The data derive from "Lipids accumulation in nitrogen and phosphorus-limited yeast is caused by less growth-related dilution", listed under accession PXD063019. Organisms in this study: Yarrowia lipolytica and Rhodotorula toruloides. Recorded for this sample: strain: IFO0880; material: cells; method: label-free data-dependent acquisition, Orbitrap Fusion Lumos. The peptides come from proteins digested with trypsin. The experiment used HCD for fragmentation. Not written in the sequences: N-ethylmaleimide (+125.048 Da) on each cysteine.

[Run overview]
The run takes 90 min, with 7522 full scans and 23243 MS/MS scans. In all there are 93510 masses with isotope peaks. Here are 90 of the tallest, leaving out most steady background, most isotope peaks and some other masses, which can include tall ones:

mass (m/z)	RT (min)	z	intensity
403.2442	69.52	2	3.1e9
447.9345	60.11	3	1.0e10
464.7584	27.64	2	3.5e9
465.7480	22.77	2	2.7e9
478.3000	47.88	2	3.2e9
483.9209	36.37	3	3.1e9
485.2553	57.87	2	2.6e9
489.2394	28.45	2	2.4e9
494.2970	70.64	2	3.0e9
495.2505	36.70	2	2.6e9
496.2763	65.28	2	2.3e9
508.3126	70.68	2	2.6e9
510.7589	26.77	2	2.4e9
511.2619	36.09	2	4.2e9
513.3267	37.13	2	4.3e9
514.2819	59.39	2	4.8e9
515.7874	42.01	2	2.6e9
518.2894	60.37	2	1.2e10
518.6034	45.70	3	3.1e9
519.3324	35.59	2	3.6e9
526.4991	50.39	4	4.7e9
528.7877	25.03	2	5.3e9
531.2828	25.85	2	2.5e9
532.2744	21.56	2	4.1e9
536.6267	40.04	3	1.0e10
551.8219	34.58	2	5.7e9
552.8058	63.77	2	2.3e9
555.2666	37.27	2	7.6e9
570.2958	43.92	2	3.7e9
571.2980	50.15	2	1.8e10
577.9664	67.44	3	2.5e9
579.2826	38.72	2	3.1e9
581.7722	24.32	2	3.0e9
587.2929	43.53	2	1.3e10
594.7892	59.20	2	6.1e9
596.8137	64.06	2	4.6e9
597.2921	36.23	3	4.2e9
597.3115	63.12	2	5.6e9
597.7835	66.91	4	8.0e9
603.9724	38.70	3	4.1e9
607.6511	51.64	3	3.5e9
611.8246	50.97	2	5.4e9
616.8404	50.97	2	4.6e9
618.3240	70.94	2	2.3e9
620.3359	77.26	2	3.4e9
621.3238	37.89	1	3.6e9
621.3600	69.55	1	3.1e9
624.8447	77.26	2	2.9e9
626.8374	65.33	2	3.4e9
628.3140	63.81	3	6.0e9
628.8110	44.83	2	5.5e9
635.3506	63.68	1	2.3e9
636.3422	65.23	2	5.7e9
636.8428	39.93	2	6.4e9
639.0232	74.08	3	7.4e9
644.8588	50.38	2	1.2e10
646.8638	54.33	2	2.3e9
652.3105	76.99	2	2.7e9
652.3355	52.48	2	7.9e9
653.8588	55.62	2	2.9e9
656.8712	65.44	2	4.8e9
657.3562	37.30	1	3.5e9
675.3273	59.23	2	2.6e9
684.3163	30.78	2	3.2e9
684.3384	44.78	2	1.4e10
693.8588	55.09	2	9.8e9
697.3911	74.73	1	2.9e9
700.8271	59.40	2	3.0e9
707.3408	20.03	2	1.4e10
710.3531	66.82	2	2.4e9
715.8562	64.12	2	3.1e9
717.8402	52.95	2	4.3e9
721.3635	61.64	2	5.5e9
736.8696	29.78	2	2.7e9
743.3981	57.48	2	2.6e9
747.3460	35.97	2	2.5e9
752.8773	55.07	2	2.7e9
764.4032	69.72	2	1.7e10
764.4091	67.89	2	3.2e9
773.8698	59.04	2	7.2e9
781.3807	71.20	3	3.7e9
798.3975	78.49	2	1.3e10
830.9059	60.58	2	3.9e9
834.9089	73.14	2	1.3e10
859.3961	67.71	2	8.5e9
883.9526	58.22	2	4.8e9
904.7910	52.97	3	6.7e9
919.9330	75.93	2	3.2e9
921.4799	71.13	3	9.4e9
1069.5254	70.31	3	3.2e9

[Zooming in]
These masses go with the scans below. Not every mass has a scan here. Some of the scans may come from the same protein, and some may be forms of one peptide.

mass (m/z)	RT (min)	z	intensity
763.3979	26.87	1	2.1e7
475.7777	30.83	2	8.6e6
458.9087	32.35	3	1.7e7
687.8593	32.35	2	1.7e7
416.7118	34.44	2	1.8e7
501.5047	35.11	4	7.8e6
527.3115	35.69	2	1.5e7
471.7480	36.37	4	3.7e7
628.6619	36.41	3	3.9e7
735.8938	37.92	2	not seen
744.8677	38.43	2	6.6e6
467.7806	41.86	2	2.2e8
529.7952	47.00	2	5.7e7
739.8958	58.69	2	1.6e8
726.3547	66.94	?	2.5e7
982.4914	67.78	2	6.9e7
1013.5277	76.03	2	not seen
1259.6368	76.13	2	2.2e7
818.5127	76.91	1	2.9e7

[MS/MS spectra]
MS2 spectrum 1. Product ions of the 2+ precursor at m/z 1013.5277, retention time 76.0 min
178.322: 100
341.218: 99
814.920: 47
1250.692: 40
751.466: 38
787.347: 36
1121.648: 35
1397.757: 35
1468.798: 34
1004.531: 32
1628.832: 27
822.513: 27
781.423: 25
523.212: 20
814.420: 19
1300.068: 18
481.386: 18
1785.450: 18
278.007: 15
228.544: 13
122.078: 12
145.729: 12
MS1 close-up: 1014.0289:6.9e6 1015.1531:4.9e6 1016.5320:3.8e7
Interpreted peaks: 341.22 y3 | 751.47 y7 | 822.51 y8 | 1121.65 y11 | 1250.69 y12 | 1397.76 y13 | 1468.80 y14
First choice: QGLDSGAFEGEIAPVTLPPK
P(correct): 0.90

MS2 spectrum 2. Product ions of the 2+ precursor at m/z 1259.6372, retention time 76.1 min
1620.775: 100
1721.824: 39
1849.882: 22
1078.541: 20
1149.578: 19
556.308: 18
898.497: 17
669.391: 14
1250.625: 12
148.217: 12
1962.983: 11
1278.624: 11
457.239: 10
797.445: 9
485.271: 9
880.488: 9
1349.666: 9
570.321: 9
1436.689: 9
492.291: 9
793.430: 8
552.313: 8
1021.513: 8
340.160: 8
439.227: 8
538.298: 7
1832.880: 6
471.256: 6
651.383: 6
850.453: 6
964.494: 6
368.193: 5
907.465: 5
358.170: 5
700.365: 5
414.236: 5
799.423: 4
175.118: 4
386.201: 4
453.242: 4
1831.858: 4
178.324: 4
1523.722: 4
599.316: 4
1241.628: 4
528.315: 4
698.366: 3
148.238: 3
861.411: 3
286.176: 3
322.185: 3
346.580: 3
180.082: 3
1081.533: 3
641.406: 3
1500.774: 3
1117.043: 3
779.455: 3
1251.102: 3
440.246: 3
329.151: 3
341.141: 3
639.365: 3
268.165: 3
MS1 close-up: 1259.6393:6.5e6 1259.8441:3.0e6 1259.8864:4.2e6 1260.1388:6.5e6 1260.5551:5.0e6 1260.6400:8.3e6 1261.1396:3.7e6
Interpreted peaks: 175.12 y1 | 268.17 b3-H2O | 286.18 b3 | 322.19 y2 | 414.24 b5 | 440.25 int(LQTP) | 485.27 b6 | 492.29 y4 | 528.32 a7 | 538.30 b7-H2O | 556.31 b7 | 639.37 y5 | 651.38 b8-H2O | 669.39 b8 | 793.43 y7 | 797.45 b9 | 850.45 y8 | 861.41 y19++ | 880.49 b10-H2O | 898.50 b10 | 907.47 y9 | 964.49 y10 | 1021.51 y11 | 1078.54 y12 | 1081.53 y24++ | 1117.04 y25++ | 1149.58 y13 | 1250.63 precursor-H2O++ | 1278.62 y14 | 1349.67 y15 | 1436.69 y16 | 1523.72 y17 | 1620.78 y18 | 1721.82 y19 | 1831.86 y20-H2O | 1832.88 y20-NH3 | 1849.88 y20 | 1962.98 y21
First choice: VVSAGAALQTPSSAEAGGGGGPGFGLFR
P(correct): 0.99

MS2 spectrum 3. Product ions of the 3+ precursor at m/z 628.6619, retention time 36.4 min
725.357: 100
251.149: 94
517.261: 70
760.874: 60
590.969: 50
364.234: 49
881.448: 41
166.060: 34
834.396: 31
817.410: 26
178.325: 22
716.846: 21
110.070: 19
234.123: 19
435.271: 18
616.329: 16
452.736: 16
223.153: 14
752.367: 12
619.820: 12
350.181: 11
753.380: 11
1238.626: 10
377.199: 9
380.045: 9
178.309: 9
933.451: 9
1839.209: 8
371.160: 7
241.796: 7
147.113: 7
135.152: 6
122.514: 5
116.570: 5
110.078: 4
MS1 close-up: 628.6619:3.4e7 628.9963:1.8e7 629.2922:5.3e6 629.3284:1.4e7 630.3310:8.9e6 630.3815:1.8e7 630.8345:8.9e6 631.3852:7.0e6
Interpreted peaks: 110.07 imm. H | 147.11 y1 | 223.15 a2 | 251.15 b2 | 364.23 b3 | 377.20 y7++ | 435.27 b4 | 452.74 b9++ | 517.26 y5 | 590.97 y18+++ | 616.33 y6 | 619.82 y13++ | 716.85 y15-NH3++ | 725.36 y15++ | 752.37 y16-NH3++ | 753.38 y7 | 760.87 y16++ | 817.41 y17++ | 881.45 y9 | 1238.63 y13
First choice: IHLAPNSNGVGAHVPTGDK
P(correct): 0.99

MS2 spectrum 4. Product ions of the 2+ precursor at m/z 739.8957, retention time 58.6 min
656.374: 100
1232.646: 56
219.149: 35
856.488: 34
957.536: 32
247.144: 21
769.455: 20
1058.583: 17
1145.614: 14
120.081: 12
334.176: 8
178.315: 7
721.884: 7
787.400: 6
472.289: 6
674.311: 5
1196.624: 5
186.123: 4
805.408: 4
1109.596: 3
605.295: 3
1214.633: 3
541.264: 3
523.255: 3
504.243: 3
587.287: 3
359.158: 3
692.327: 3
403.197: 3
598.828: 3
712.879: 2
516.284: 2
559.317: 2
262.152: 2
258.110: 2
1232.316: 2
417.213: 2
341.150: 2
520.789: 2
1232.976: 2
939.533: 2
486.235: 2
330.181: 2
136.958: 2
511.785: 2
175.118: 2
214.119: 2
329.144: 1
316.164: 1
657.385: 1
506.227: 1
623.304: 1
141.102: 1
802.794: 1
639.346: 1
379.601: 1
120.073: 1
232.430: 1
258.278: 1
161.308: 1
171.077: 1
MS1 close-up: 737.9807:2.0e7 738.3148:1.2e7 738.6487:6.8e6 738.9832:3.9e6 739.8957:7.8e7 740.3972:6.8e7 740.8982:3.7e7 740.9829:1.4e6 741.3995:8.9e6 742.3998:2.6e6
Interpreted peaks: 120.08 imm. F | 175.12 y1 | 219.15 a2 | 247.14 b2 | 262.15 y2 | 316.16 b3-H2O | 334.18 b3 | 403.20 b4-H2O | 472.29 y4 | 504.24 b5-H2O | 520.79 y10-H2O++ | 559.32 y5 | 605.30 b6-H2O | 623.30 b6 | 639.35 y6-NH3 | 656.37 y6 | 692.33 b7-H2O | 769.46 y7 | 805.41 b8-H2O | 856.49 y8 | 939.53 y9-H2O | 957.54 y9 | 1058.58 y10 | 1145.61 y11 | 1214.63 y12-H2O | 1232.65 y12
First choice: FVSSTTSLPSPLSR
P(correct): 0.99

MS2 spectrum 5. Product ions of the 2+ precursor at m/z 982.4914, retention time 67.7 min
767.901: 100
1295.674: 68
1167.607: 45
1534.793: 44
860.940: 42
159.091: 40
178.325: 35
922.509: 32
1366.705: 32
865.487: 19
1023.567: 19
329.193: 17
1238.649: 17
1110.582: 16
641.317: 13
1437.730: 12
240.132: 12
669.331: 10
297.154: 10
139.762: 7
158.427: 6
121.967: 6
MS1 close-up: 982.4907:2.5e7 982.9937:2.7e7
Interpreted peaks: 159.09 imm. W | 240.13 int(PAA) | 297.15 int(PAAG) | 329.19 y3 | 767.90 y18++ | 860.94 y19++ | 865.49 y9 | 922.51 y10 | 1110.58 y12 | 1167.61 y13 | 1238.65 y14 | 1295.67 y15 | 1366.71 y16 | 1437.73 y17 | 1534.79 y18
First choice: WGWPAAGAGSTGPSPAAIGPR
P(correct): 0.99

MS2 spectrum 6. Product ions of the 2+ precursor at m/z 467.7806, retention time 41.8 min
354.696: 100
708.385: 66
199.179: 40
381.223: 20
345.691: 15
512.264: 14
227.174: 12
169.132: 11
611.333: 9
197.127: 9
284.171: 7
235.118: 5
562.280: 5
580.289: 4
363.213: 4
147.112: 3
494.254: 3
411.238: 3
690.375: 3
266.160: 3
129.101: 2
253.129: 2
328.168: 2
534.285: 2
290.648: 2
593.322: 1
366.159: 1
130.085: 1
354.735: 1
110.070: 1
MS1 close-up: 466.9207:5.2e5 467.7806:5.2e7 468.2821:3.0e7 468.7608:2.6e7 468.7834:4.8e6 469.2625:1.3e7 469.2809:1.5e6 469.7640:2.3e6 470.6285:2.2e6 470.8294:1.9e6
Interpreted peaks: 110.07 imm. H | 129.10 y1-H2O | 130.09 y1-NH3 | 147.11 y1 | 169.13 int(PV-CO) | 197.13 int(PV) | 199.18 a2 | 227.17 b2 | 235.12 int(PH) | 266.16 y2-H2O | 284.17 y2 | 328.17 int(PVM) | 354.70 y6++ | 363.21 y3-H2O | 366.16 int(MPH) | 381.22 y3 | 411.24 y7++ | 494.25 y4-H2O | 512.26 y4 | 562.28 int(PVMPH) | 611.33 y5 | 708.39 y6
First choice: LLPVMPHK
P(correct): 0.99

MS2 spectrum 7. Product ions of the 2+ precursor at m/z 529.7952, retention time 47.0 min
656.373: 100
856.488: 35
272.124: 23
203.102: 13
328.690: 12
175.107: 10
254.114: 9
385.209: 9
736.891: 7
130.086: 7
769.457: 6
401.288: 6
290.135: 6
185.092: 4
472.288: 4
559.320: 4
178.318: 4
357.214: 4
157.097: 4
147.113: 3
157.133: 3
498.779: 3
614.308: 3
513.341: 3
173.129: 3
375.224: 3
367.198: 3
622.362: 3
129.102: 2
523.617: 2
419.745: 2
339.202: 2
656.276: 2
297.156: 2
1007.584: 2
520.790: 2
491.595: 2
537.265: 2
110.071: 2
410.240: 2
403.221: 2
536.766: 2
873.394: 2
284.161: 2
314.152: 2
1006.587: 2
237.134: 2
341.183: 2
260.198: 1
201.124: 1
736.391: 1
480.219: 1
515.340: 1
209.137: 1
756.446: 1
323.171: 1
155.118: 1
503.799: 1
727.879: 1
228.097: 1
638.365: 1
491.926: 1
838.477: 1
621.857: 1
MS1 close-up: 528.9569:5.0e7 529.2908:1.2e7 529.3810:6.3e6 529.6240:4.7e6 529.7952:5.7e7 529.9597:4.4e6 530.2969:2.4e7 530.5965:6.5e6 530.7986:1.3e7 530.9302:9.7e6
Against scan 4, this peptide measures about 420.20 Da lighter. The peaks in common include scan 4's y4, y5, y6, y7 and y8. Shifted by that mass: scan 4's b6 to 203.10 (b2 here).
Interpreted peaks: 173.13 int(SL-CO) | 175.11 a2 | 185.09 b2-H2O | 201.12 int(SL) | 203.10 b2 | 272.12 b3-H2O | 290.14 b3 | 328.69 y6++ | 375.22 a4 | 385.21 b4-H2O | 403.22 b4 | 419.75 y8-H2O++ | 472.29 y4 | 520.79 precursor-H2O++ | 559.32 y5 | 638.37 y6-H2O | 656.37 y6 | 769.46 y7 | 838.48 y8-H2O | 856.49 y8
First choice: TTSLPSPLSR
P(correct): 0.99

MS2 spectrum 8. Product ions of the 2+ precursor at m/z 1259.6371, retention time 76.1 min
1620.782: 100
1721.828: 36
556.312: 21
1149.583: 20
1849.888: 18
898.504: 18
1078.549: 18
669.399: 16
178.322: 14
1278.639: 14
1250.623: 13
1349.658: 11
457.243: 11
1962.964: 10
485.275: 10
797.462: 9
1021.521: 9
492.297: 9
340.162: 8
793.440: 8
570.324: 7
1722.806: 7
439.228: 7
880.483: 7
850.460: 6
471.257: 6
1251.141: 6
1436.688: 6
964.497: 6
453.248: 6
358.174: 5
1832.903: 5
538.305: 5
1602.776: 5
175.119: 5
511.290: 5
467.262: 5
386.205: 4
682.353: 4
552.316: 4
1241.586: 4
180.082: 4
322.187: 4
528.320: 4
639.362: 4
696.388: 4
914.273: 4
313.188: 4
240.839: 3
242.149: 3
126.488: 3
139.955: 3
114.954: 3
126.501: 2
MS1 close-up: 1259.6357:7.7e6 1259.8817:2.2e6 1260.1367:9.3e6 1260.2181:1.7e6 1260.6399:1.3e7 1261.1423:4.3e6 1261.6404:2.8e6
The same precursor as scan 2 and at about the same time. Recurring here: that scan's y13, y14, y15, y16, y18, y19, y20 and y21.
Interpreted peaks: 175.12 y1 | 242.15 int(LQ) | 313.19 int(ALQ) | 322.19 y2 | 467.26 b6-H2O | 485.28 b6 | 492.30 y4 | 528.32 a7 | 538.31 b7-H2O | 556.31 b7 | 639.36 y5 | 669.40 b8 | 696.39 y6 | 793.44 y7 | 797.46 b9 | 850.46 y8 | 880.48 b10-H2O | 898.50 b10 | 964.50 y10 | 1021.52 y11 | 1078.55 y12 | 1149.58 y13 | 1250.62 precursor-H2O++ | 1251.14 precursor-NH3++ | 1278.64 y14 | 1349.66 y15 | 1436.69 y16 | 1602.78 y18-H2O | 1620.78 y18 | 1721.83 y19 | 1849.89 y20 | 1962.96 y21
First choice: VVSAGAALQTPSSAEAGGGGGPGFGLFR
P(correct): 0.99

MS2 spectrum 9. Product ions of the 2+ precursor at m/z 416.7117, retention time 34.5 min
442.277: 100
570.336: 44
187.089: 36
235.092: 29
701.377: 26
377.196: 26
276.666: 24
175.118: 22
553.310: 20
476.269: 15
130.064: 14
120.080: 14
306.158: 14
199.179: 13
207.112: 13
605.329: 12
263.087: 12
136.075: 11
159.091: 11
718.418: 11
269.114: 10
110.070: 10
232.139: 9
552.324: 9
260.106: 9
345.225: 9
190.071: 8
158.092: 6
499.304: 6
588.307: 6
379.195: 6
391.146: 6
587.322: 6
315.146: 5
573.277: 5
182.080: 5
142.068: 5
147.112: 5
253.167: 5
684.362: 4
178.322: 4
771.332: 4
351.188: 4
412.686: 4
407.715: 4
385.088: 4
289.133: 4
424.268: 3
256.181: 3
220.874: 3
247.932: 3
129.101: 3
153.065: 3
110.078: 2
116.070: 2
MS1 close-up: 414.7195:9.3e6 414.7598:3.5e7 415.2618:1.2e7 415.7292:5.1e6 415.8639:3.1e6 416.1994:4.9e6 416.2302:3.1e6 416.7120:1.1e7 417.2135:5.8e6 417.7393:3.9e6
Interpreted peaks: 158.09 y1-NH3 | 175.12 y1 | 232.14 y2 | 235.09 a2 | 260.11 int(MQ) | 263.09 b2 | 345.23 y3 | 351.19 y6++ | 391.15 b3 | 424.27 y4-H2O | 442.28 y4 | 553.31 y5-NH3 | 570.34 y5 | 701.38 y6
First choice: MMQPLGR
P(correct): 0.99

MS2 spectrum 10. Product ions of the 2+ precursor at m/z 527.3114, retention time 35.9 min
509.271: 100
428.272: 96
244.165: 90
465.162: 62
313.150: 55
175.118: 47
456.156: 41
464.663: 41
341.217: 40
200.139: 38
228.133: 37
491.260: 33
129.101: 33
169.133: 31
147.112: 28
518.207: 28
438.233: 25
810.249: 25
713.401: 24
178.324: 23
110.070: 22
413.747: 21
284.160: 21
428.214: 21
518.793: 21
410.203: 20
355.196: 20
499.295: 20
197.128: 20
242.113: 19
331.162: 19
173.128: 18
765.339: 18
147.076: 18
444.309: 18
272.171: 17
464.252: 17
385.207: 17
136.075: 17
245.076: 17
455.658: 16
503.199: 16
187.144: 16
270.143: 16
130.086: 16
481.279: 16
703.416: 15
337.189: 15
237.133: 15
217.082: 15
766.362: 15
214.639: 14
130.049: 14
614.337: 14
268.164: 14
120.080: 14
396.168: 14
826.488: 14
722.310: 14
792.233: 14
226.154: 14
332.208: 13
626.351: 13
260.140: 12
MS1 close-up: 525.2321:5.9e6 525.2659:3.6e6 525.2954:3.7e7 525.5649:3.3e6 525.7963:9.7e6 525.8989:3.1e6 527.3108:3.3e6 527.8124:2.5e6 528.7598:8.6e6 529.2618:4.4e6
Interpreted peaks: 175.12 y1 | 200.14 a2 | 228.13 b2 | 341.22 b3 | 413.75 y7++ | 428.27 y3 | 518.79 precursor-NH3++ | 614.34 y5 | 626.35 b6 | 713.40 y6 | 826.49 y7
First choice: NLLVADPRR
P(correct): 0.95

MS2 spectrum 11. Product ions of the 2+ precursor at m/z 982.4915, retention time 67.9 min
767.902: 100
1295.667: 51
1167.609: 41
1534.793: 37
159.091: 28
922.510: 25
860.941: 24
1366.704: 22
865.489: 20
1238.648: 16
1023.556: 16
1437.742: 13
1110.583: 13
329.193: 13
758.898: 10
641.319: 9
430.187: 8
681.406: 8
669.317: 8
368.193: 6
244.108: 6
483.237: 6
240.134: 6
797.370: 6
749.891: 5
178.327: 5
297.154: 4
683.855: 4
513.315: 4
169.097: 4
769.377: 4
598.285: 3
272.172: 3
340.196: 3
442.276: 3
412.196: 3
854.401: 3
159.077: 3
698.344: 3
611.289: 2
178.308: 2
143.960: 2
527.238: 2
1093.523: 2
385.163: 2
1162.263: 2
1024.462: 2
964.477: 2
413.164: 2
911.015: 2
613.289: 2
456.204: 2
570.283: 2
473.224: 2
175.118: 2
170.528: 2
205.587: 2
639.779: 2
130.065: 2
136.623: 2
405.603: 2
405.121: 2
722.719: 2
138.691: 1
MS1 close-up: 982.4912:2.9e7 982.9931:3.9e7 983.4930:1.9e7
Same precursor as scan 5 and at about the same time. The peaks in common include that scan's y13, y14, y15, y16, y17, y18, y18++ and y19++.
Interpreted peaks: 159.08 int(TG) | 159.09 imm. W | 169.10 int(PA) | 175.12 y1 | 240.13 int(PAA) | 244.11 b2 | 272.17 y2 | 297.15 int(PAAG) | 329.19 y3 | 368.19 int(PAAGA) | 412.20 int(GWPA) | 430.19 b3 | 442.28 y4 | 513.32 y5 | 527.24 b4 | 641.32 a6 | 669.32 b6 | 681.41 y7 | 683.86 y16++ | 758.90 y18-H2O++ | 767.90 y18++ | 769.38 a8 | 797.37 b8 | 854.40 b9 | 860.94 y19++ | 865.49 y9 | 922.51 y10 | 1023.56 y11 | 1024.46 b11-H2O | 1110.58 y12 | 1167.61 y13 | 1238.65 y14 | 1295.67 y15 | 1366.70 y16 | 1437.74 y17 | 1534.79 y18
First choice: WGWPAAGAGSTGPSPAAIGPR
P(correct): 0.99

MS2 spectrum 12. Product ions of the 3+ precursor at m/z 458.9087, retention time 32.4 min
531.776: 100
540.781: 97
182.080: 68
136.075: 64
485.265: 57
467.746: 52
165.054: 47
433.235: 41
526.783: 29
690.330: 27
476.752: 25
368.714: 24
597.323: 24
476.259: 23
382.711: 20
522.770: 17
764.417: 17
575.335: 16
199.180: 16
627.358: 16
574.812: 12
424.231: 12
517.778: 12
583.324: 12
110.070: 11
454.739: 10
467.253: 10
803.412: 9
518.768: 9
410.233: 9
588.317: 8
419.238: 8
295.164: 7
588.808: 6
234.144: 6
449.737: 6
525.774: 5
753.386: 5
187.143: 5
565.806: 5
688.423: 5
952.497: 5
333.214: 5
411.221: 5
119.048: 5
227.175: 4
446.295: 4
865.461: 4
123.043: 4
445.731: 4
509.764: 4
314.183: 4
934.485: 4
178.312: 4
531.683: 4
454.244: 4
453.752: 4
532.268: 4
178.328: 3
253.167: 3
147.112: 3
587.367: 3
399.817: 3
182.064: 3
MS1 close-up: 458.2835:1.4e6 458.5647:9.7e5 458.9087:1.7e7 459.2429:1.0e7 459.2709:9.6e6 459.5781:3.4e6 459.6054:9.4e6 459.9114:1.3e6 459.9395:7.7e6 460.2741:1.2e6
Interpreted peaks: 110.07 imm. H | 136.08 imm. Y | 182.08 y1 | 253.17 b2-NH3 | 295.16 y2 | 314.18 b7++ | 382.71 b8++ | 424.23 b9-H2O++ | 433.24 b9++ | 467.75 b10-H2O++ | 476.75 b10++ | 531.78 b11-H2O++ | 532.27 b11-NH3++ | 540.78 b11++ | 588.32 b12-H2O++ | 588.81 b12-NH3++ | 597.32 b12++ | 627.36 b7 | 764.42 b8 | 865.46 b9 | 934.49 b10-H2O | 952.50 b10
First choice: LRVSGGGHTSQLY
P(correct): 0.99

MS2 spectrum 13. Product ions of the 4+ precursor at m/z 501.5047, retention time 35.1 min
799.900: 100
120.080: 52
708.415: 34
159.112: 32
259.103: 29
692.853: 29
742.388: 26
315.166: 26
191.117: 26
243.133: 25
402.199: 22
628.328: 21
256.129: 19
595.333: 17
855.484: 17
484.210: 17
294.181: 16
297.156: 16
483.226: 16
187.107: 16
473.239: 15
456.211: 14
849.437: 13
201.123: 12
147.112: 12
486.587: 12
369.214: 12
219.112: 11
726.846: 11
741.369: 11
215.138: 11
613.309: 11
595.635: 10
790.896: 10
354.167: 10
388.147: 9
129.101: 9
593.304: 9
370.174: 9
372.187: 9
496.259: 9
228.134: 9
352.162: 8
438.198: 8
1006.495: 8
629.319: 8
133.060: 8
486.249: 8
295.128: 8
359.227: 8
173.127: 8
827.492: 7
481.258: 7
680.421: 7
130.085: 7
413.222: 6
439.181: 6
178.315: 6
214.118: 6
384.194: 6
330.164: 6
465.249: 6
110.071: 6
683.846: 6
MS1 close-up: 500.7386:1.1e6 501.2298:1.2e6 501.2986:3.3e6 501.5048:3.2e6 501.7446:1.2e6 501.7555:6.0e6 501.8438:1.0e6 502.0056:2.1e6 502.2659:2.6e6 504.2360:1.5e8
Interpreted peaks: 110.07 imm. H | 120.08 imm. F | 129.10 y1-H2O | 130.09 y1-NH3 | 147.11 y1 | 191.12 a2 | 219.11 b2 | 297.16 y5++ | 496.26 y4 | 593.30 y5 | 595.64 y16+++ | 628.33 y11++ | 683.85 y12-H2O++ | 692.85 y12++ | 742.39 y13++ | 790.90 y14-H2O++ | 799.90 y14++ | 849.44 y15++
First choice: FASVDVESGRFSKPPHDK
P(correct): 0.99

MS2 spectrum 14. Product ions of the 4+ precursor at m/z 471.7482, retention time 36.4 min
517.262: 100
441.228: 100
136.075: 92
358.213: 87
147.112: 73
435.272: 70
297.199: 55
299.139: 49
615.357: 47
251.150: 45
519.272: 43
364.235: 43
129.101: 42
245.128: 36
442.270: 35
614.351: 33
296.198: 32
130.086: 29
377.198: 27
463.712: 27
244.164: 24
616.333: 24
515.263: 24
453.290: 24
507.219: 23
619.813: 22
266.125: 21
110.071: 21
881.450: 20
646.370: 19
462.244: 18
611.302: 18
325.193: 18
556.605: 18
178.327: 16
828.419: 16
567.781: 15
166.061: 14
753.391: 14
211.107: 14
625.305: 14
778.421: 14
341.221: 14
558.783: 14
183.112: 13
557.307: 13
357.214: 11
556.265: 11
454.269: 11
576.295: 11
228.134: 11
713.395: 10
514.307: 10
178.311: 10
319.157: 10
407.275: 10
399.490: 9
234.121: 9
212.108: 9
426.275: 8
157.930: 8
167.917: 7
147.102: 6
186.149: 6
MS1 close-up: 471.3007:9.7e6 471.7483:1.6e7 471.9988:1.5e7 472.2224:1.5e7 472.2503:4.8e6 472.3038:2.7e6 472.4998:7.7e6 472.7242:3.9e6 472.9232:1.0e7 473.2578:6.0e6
Same neutral mass as scan 3, in a different charge state and at about the same time. Shared peaks include scan 3's b4, y1, y5, y6, y7, y7++, y9 and y13++.
Interpreted peaks: 110.07 imm. H | 129.10 y1-H2O | 130.09 y1-NH3 | 147.11 y1 | 228.13 int(VGA) | 251.15 b2 | 266.13 int(GAH) | 319.16 y3 | 364.24 b3 | 377.20 y7++ | 407.28 a4 | 435.27 b4 | 441.23 y9++ | 517.26 y5 | 519.27 y11++ | 567.78 y12-NH3++ | 576.30 y12++ | 611.30 y13-NH3++ | 616.33 y6 | 619.81 y13++ | 646.37 b6 | 753.39 y7 | 881.45 y9
First choice: IHLAPNSNGVGAHVPTGDK
P(correct): 0.99

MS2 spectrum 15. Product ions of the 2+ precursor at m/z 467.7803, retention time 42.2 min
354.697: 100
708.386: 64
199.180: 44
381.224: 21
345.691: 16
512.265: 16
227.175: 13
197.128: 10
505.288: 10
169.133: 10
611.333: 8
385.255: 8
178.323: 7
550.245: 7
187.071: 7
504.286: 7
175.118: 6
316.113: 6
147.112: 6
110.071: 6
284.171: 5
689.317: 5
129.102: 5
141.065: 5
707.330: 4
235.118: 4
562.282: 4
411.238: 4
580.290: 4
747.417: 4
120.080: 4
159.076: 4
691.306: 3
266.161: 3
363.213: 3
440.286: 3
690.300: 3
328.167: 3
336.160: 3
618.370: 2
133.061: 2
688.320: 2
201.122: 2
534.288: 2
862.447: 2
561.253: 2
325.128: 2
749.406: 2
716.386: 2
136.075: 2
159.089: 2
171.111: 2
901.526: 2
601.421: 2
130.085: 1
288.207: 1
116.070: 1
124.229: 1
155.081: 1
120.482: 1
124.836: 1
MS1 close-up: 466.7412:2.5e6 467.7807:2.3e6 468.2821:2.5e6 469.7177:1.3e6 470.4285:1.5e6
The same precursor as scan 6 and at about the same time. Shared peaks include that scan's y1, y2, y3, y4, y5, y6, y6++ and y7++.
Interpreted peaks: 110.07 imm. H | 129.10 y1-H2O | 130.09 y1-NH3 | 147.11 y1 | 169.13 int(PV-CO) | 197.13 int(PV) | 199.18 a2 | 227.18 b2 | 235.12 int(PH) | 266.16 y2-H2O | 284.17 y2 | 328.17 int(PVM) | 354.70 y6++ | 363.21 y3-H2O | 381.22 y3 | 411.24 y7++ | 512.27 y4 | 562.28 int(PVMPH) | 611.33 y5 | 708.39 y6
First choice: LLPVMPHK
P(correct): 0.99

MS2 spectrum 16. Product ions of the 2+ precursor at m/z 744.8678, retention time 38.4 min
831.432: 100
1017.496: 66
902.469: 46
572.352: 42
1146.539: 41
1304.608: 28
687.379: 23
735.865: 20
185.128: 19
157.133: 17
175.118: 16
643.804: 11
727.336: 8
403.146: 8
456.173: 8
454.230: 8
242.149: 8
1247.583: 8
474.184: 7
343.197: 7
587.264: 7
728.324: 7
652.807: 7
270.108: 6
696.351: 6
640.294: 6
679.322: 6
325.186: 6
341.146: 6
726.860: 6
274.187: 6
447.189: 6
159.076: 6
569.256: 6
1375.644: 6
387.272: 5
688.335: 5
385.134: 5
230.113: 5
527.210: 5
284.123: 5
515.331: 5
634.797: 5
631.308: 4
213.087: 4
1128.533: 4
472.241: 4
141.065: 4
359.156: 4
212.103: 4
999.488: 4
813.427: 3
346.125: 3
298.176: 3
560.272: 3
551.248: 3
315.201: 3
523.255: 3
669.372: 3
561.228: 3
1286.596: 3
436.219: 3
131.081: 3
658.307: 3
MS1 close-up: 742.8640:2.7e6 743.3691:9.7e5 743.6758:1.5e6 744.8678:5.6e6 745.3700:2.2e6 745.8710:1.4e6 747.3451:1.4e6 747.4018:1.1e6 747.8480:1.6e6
Interpreted peaks: 131.08 int(GT-CO) | 141.07 int(GT-H2O) | 157.13 a2 | 159.08 int(GT) | 175.12 y1 | 185.13 b2 | 212.10 int(AGT-H2O) | 230.11 int(AGT) | 242.15 b3 | 274.19 y2 | 315.20 a4 | 325.19 b4-H2O | 343.20 b4 | 346.13 int(TED) | 359.16 int(AGTE) | 387.27 y3 | 403.15 int(GTED) | 454.23 b5-H2O | 472.24 b5 | 515.33 y5 | 569.26 b6-H2O | 572.35 y6 | 587.26 b6 | 640.29 b7-H2O | 643.80 y14-H2O++ | 652.81 y14++ | 658.31 b7 | 669.37 y7-H2O | 679.32 y15-H2O++ | 687.38 y7 | 735.87 precursor-H2O++ | 813.43 y9-H2O | 831.43 y9 | 902.47 y10 | 999.49 y11-H2O | 1017.50 y11 | 1128.53 y12-H2O | 1146.54 y12 | 1247.58 y13 | 1286.60 y14-H2O | 1304.61 y14 | 1375.64 y15
First choice: LAGTEDASGDGGALVR
P(correct): 0.99

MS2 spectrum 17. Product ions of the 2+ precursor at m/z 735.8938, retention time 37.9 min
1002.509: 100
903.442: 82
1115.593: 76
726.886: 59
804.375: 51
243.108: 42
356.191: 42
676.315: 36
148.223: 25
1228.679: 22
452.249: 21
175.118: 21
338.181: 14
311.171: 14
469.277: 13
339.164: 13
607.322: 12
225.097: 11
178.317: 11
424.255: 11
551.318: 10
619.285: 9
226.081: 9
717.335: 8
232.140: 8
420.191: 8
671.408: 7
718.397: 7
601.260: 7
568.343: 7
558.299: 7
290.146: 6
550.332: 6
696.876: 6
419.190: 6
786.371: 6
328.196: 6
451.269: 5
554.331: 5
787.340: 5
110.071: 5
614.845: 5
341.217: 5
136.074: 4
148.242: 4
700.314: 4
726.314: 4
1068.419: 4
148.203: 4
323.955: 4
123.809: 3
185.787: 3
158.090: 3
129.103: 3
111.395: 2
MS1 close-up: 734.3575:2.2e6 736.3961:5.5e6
Interpreted peaks: 110.07 imm. H | 136.07 imm. Y | 158.09 y1-NH3 | 175.12 y1 | 225.10 b2-H2O | 226.08 b2-NH3 | 232.14 y2 | 243.11 b2 | 328.20 a3 | 338.18 b3-H2O | 339.16 b3-NH3 | 341.22 int(NII) | 356.19 b3 | 451.27 b4-H2O | 452.25 b4-NH3 | 469.28 b4 | 550.33 b5-H2O | 551.32 b5-NH3 | 558.30 y10++ | 568.34 b5 | 614.85 y11++ | 619.29 y5 | 676.32 y6 | 726.89 precursor-H2O++ | 786.37 y7-H2O | 787.34 y7-NH3 | 804.38 y7 | 903.44 y8 | 1002.51 y9 | 1115.59 y10 | 1228.68 y11
First choice: QNIIVVQGSYHGR
P(correct): 0.99

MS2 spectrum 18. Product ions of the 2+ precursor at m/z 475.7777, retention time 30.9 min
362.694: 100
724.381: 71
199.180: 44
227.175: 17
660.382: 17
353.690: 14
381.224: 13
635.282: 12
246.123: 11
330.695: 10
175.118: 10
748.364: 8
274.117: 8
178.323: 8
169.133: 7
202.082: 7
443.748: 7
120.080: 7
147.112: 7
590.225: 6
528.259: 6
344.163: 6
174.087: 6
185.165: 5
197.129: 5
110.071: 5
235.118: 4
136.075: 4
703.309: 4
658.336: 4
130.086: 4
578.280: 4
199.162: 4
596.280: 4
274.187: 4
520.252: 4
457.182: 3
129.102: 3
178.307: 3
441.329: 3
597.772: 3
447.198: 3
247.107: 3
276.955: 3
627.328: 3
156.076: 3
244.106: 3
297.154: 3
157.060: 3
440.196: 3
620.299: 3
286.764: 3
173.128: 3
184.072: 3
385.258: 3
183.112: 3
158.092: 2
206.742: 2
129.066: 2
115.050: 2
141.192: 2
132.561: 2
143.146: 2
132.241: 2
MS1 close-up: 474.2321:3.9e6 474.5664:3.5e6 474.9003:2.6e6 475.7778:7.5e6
Relative to scan 6, the neutral mass is about 15.99 Da heavier. Shared peaks include scan 6's b2, y1 and y3. Moved by the same mass, divided by the ion's charge: that scan's y4 to 528.26, y5 to 627.33, y6 to 724.38, y6++ to 362.69.
Interpreted peaks: 110.07 imm. H | 129.10 y1-H2O | 130.09 y1-NH3 | 147.11 y1 | 169.13 int(PV-CO) | 197.13 int(PV) | 199.18 a2 | 227.18 b2 | 235.12 int(PH) | 330.70 y6-CH4SO++ | 344.16 int(PVM[Oxidation]) | 362.69 y6++ | 381.22 y3 | 528.26 y4 | 627.33 y5 | 660.38 y6-CH4SO | 724.38 y6
First choice: LLPVM[Oxidation]PHK
P(correct): 0.98

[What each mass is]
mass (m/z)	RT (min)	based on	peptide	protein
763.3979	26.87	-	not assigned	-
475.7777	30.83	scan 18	LLPVM[Oxidation]PHK	Pyridoxal phosphate-dependent transferase (A0A0K3CPY3)
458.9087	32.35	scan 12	LRVSGGGHTSQLY	BY PROTMAP: gi|472581130|gb|EMS18879.1| 40S ribosomal protein s16 [Rhodosporidium toruloides NP11] gi|647402775|emb|CDR48975.1| RHTO0S22e00452g1_1 [Rhodosporidium toruloides] (A0A0K3CQR8)
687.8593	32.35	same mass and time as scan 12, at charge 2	LRVSGGGHTSQLY	BY PROTMAP: gi|472581130|gb|EMS18879.1| 40S ribosomal protein s16 [Rhodosporidium toruloides NP11] gi|647402775|emb|CDR48975.1| RHTO0S22e00452g1_1 [Rhodosporidium toruloides] (A0A0K3CQR8)
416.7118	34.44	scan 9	MMQPLGR	Proteophosphoglycan 5 (A0A2T0ACT4)
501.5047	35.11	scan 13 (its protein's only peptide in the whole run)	FASVDVESGRFSKPPHDK	Acyl-coenzyme A oxidase (A0A061B6E1) (rests on one peptide)
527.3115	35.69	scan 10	NLLVADPRR	BY PROTMAP: gi|472581130|gb|EMS18879.1| 40S ribosomal protein s16 [Rhodosporidium toruloides NP11] gi|647402775|emb|CDR48975.1| RHTO0S22e00452g1_1 [Rhodosporidium toruloides] (A0A0K3CQR8)
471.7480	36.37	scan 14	IHLAPNSNGVGAHVPTGDK	BY PROTMAP: gi|472581523|gb|EMS19257.1| glycosyltransferase family 31 protein [Rhodosporidium toruloides NP11] gi|647397024|emb|CDR39791.1| RHTO0S04e09538g1_1 [Rhodosporidium toruloides] (A0A0K3C773)
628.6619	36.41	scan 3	IHLAPNSNGVGAHVPTGDK	BY PROTMAP: gi|472581523|gb|EMS19257.1| glycosyltransferase family 31 protein [Rhodosporidium toruloides NP11] gi|647397024|emb|CDR39791.1| RHTO0S04e09538g1_1 [Rhodosporidium toruloides] (A0A0K3C773)
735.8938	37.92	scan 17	QNIIVVQGSYHGR	Pyridoxal phosphate-dependent transferase (A0A0K3CPY3)
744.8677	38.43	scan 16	LAGTEDASGDGGALVR	BY PROTMAP: gi|472581523|gb|EMS19257.1| glycosyltransferase family 31 protein [Rhodosporidium toruloides NP11] gi|647397024|emb|CDR39791.1| RHTO0S04e09538g1_1 [Rhodosporidium toruloides] (A0A0K3C773)
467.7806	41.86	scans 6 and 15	LLPVMPHK	Pyridoxal phosphate-dependent transferase (A0A0K3CPY3)
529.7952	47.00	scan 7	TTSLPSPLSR	BY PROTMAP: gi|472581130|gb|EMS18879.1| 40S ribosomal protein s16 [Rhodosporidium toruloides NP11] gi|647402775|emb|CDR48975.1| RHTO0S22e00452g1_1 [Rhodosporidium toruloides] (A0A0K3CQR8)
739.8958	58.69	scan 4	FVSSTTSLPSPLSR	BY PROTMAP: gi|472581130|gb|EMS18879.1| 40S ribosomal protein s16 [Rhodosporidium toruloides NP11] gi|647402775|emb|CDR48975.1| RHTO0S22e00452g1_1 [Rhodosporidium toruloides] (A0A0K3CQR8)
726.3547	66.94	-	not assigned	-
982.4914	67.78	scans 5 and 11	WGWPAAGAGSTGPSPAAIGPR	Proteophosphoglycan 5 (A0A2T0ACT4)
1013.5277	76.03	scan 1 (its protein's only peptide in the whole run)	QGLDSGAFEGEIAPVTLPPK	Thiolase, N-terminal domain-domain containing protein (A0A2T0AIH1) (rests on one peptide)
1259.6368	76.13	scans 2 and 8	VVSAGAALQTPSSAEAGGGGGPGFGLFR	Proteophosphoglycan 5 (A0A2T0ACT4)
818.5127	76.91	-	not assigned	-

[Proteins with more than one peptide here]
- Scans 2, 5, 8, 9 and 11: 3 peptides of Proteophosphoglycan 5 (AAT19DRAFT_12834, A0A2T0ACT4). These scans cover residues 214-234 and 307-341 of its 434 residues.
- Scans 3, 14 and 16: 2 peptides of BY PROTMAP: gi|472581523|gb|EMS19257.1| glycosyltransferase family 31 protein [Rhodosporidium toruloides NP11] gi|647397024|emb|CDR39791.1| RHTO0S04e09538g1_1 [Rhodosporidium toruloides] (FGENESH: predicted gene_1.388, A0A0K3C773). These scans cover residues 139-154 and 174-192 of its 578 residues.
- Scans 4, 7, 10 and 12: 4 peptides of BY PROTMAP: gi|472581130|gb|EMS18879.1| 40S ribosomal protein s16 [Rhodosporidium toruloides NP11] gi|647402775|emb|CDR48975.1| RHTO0S22e00452g1_1 [Rhodosporidium toruloides] (FGENESH: predicted gene_15.194, A0A0K3CQR8). These scans cover residues 58-71, 76-88 and 124-132 of its 152 residues.
- Scans 6, 15, 17 and 18: 2 peptides of Pyridoxal phosphate-dependent transferase (FGENESH: predicted gene_14.163, A0A0K3CPY3). These scans cover residues 90-97 and 126-138 of its 442 residues.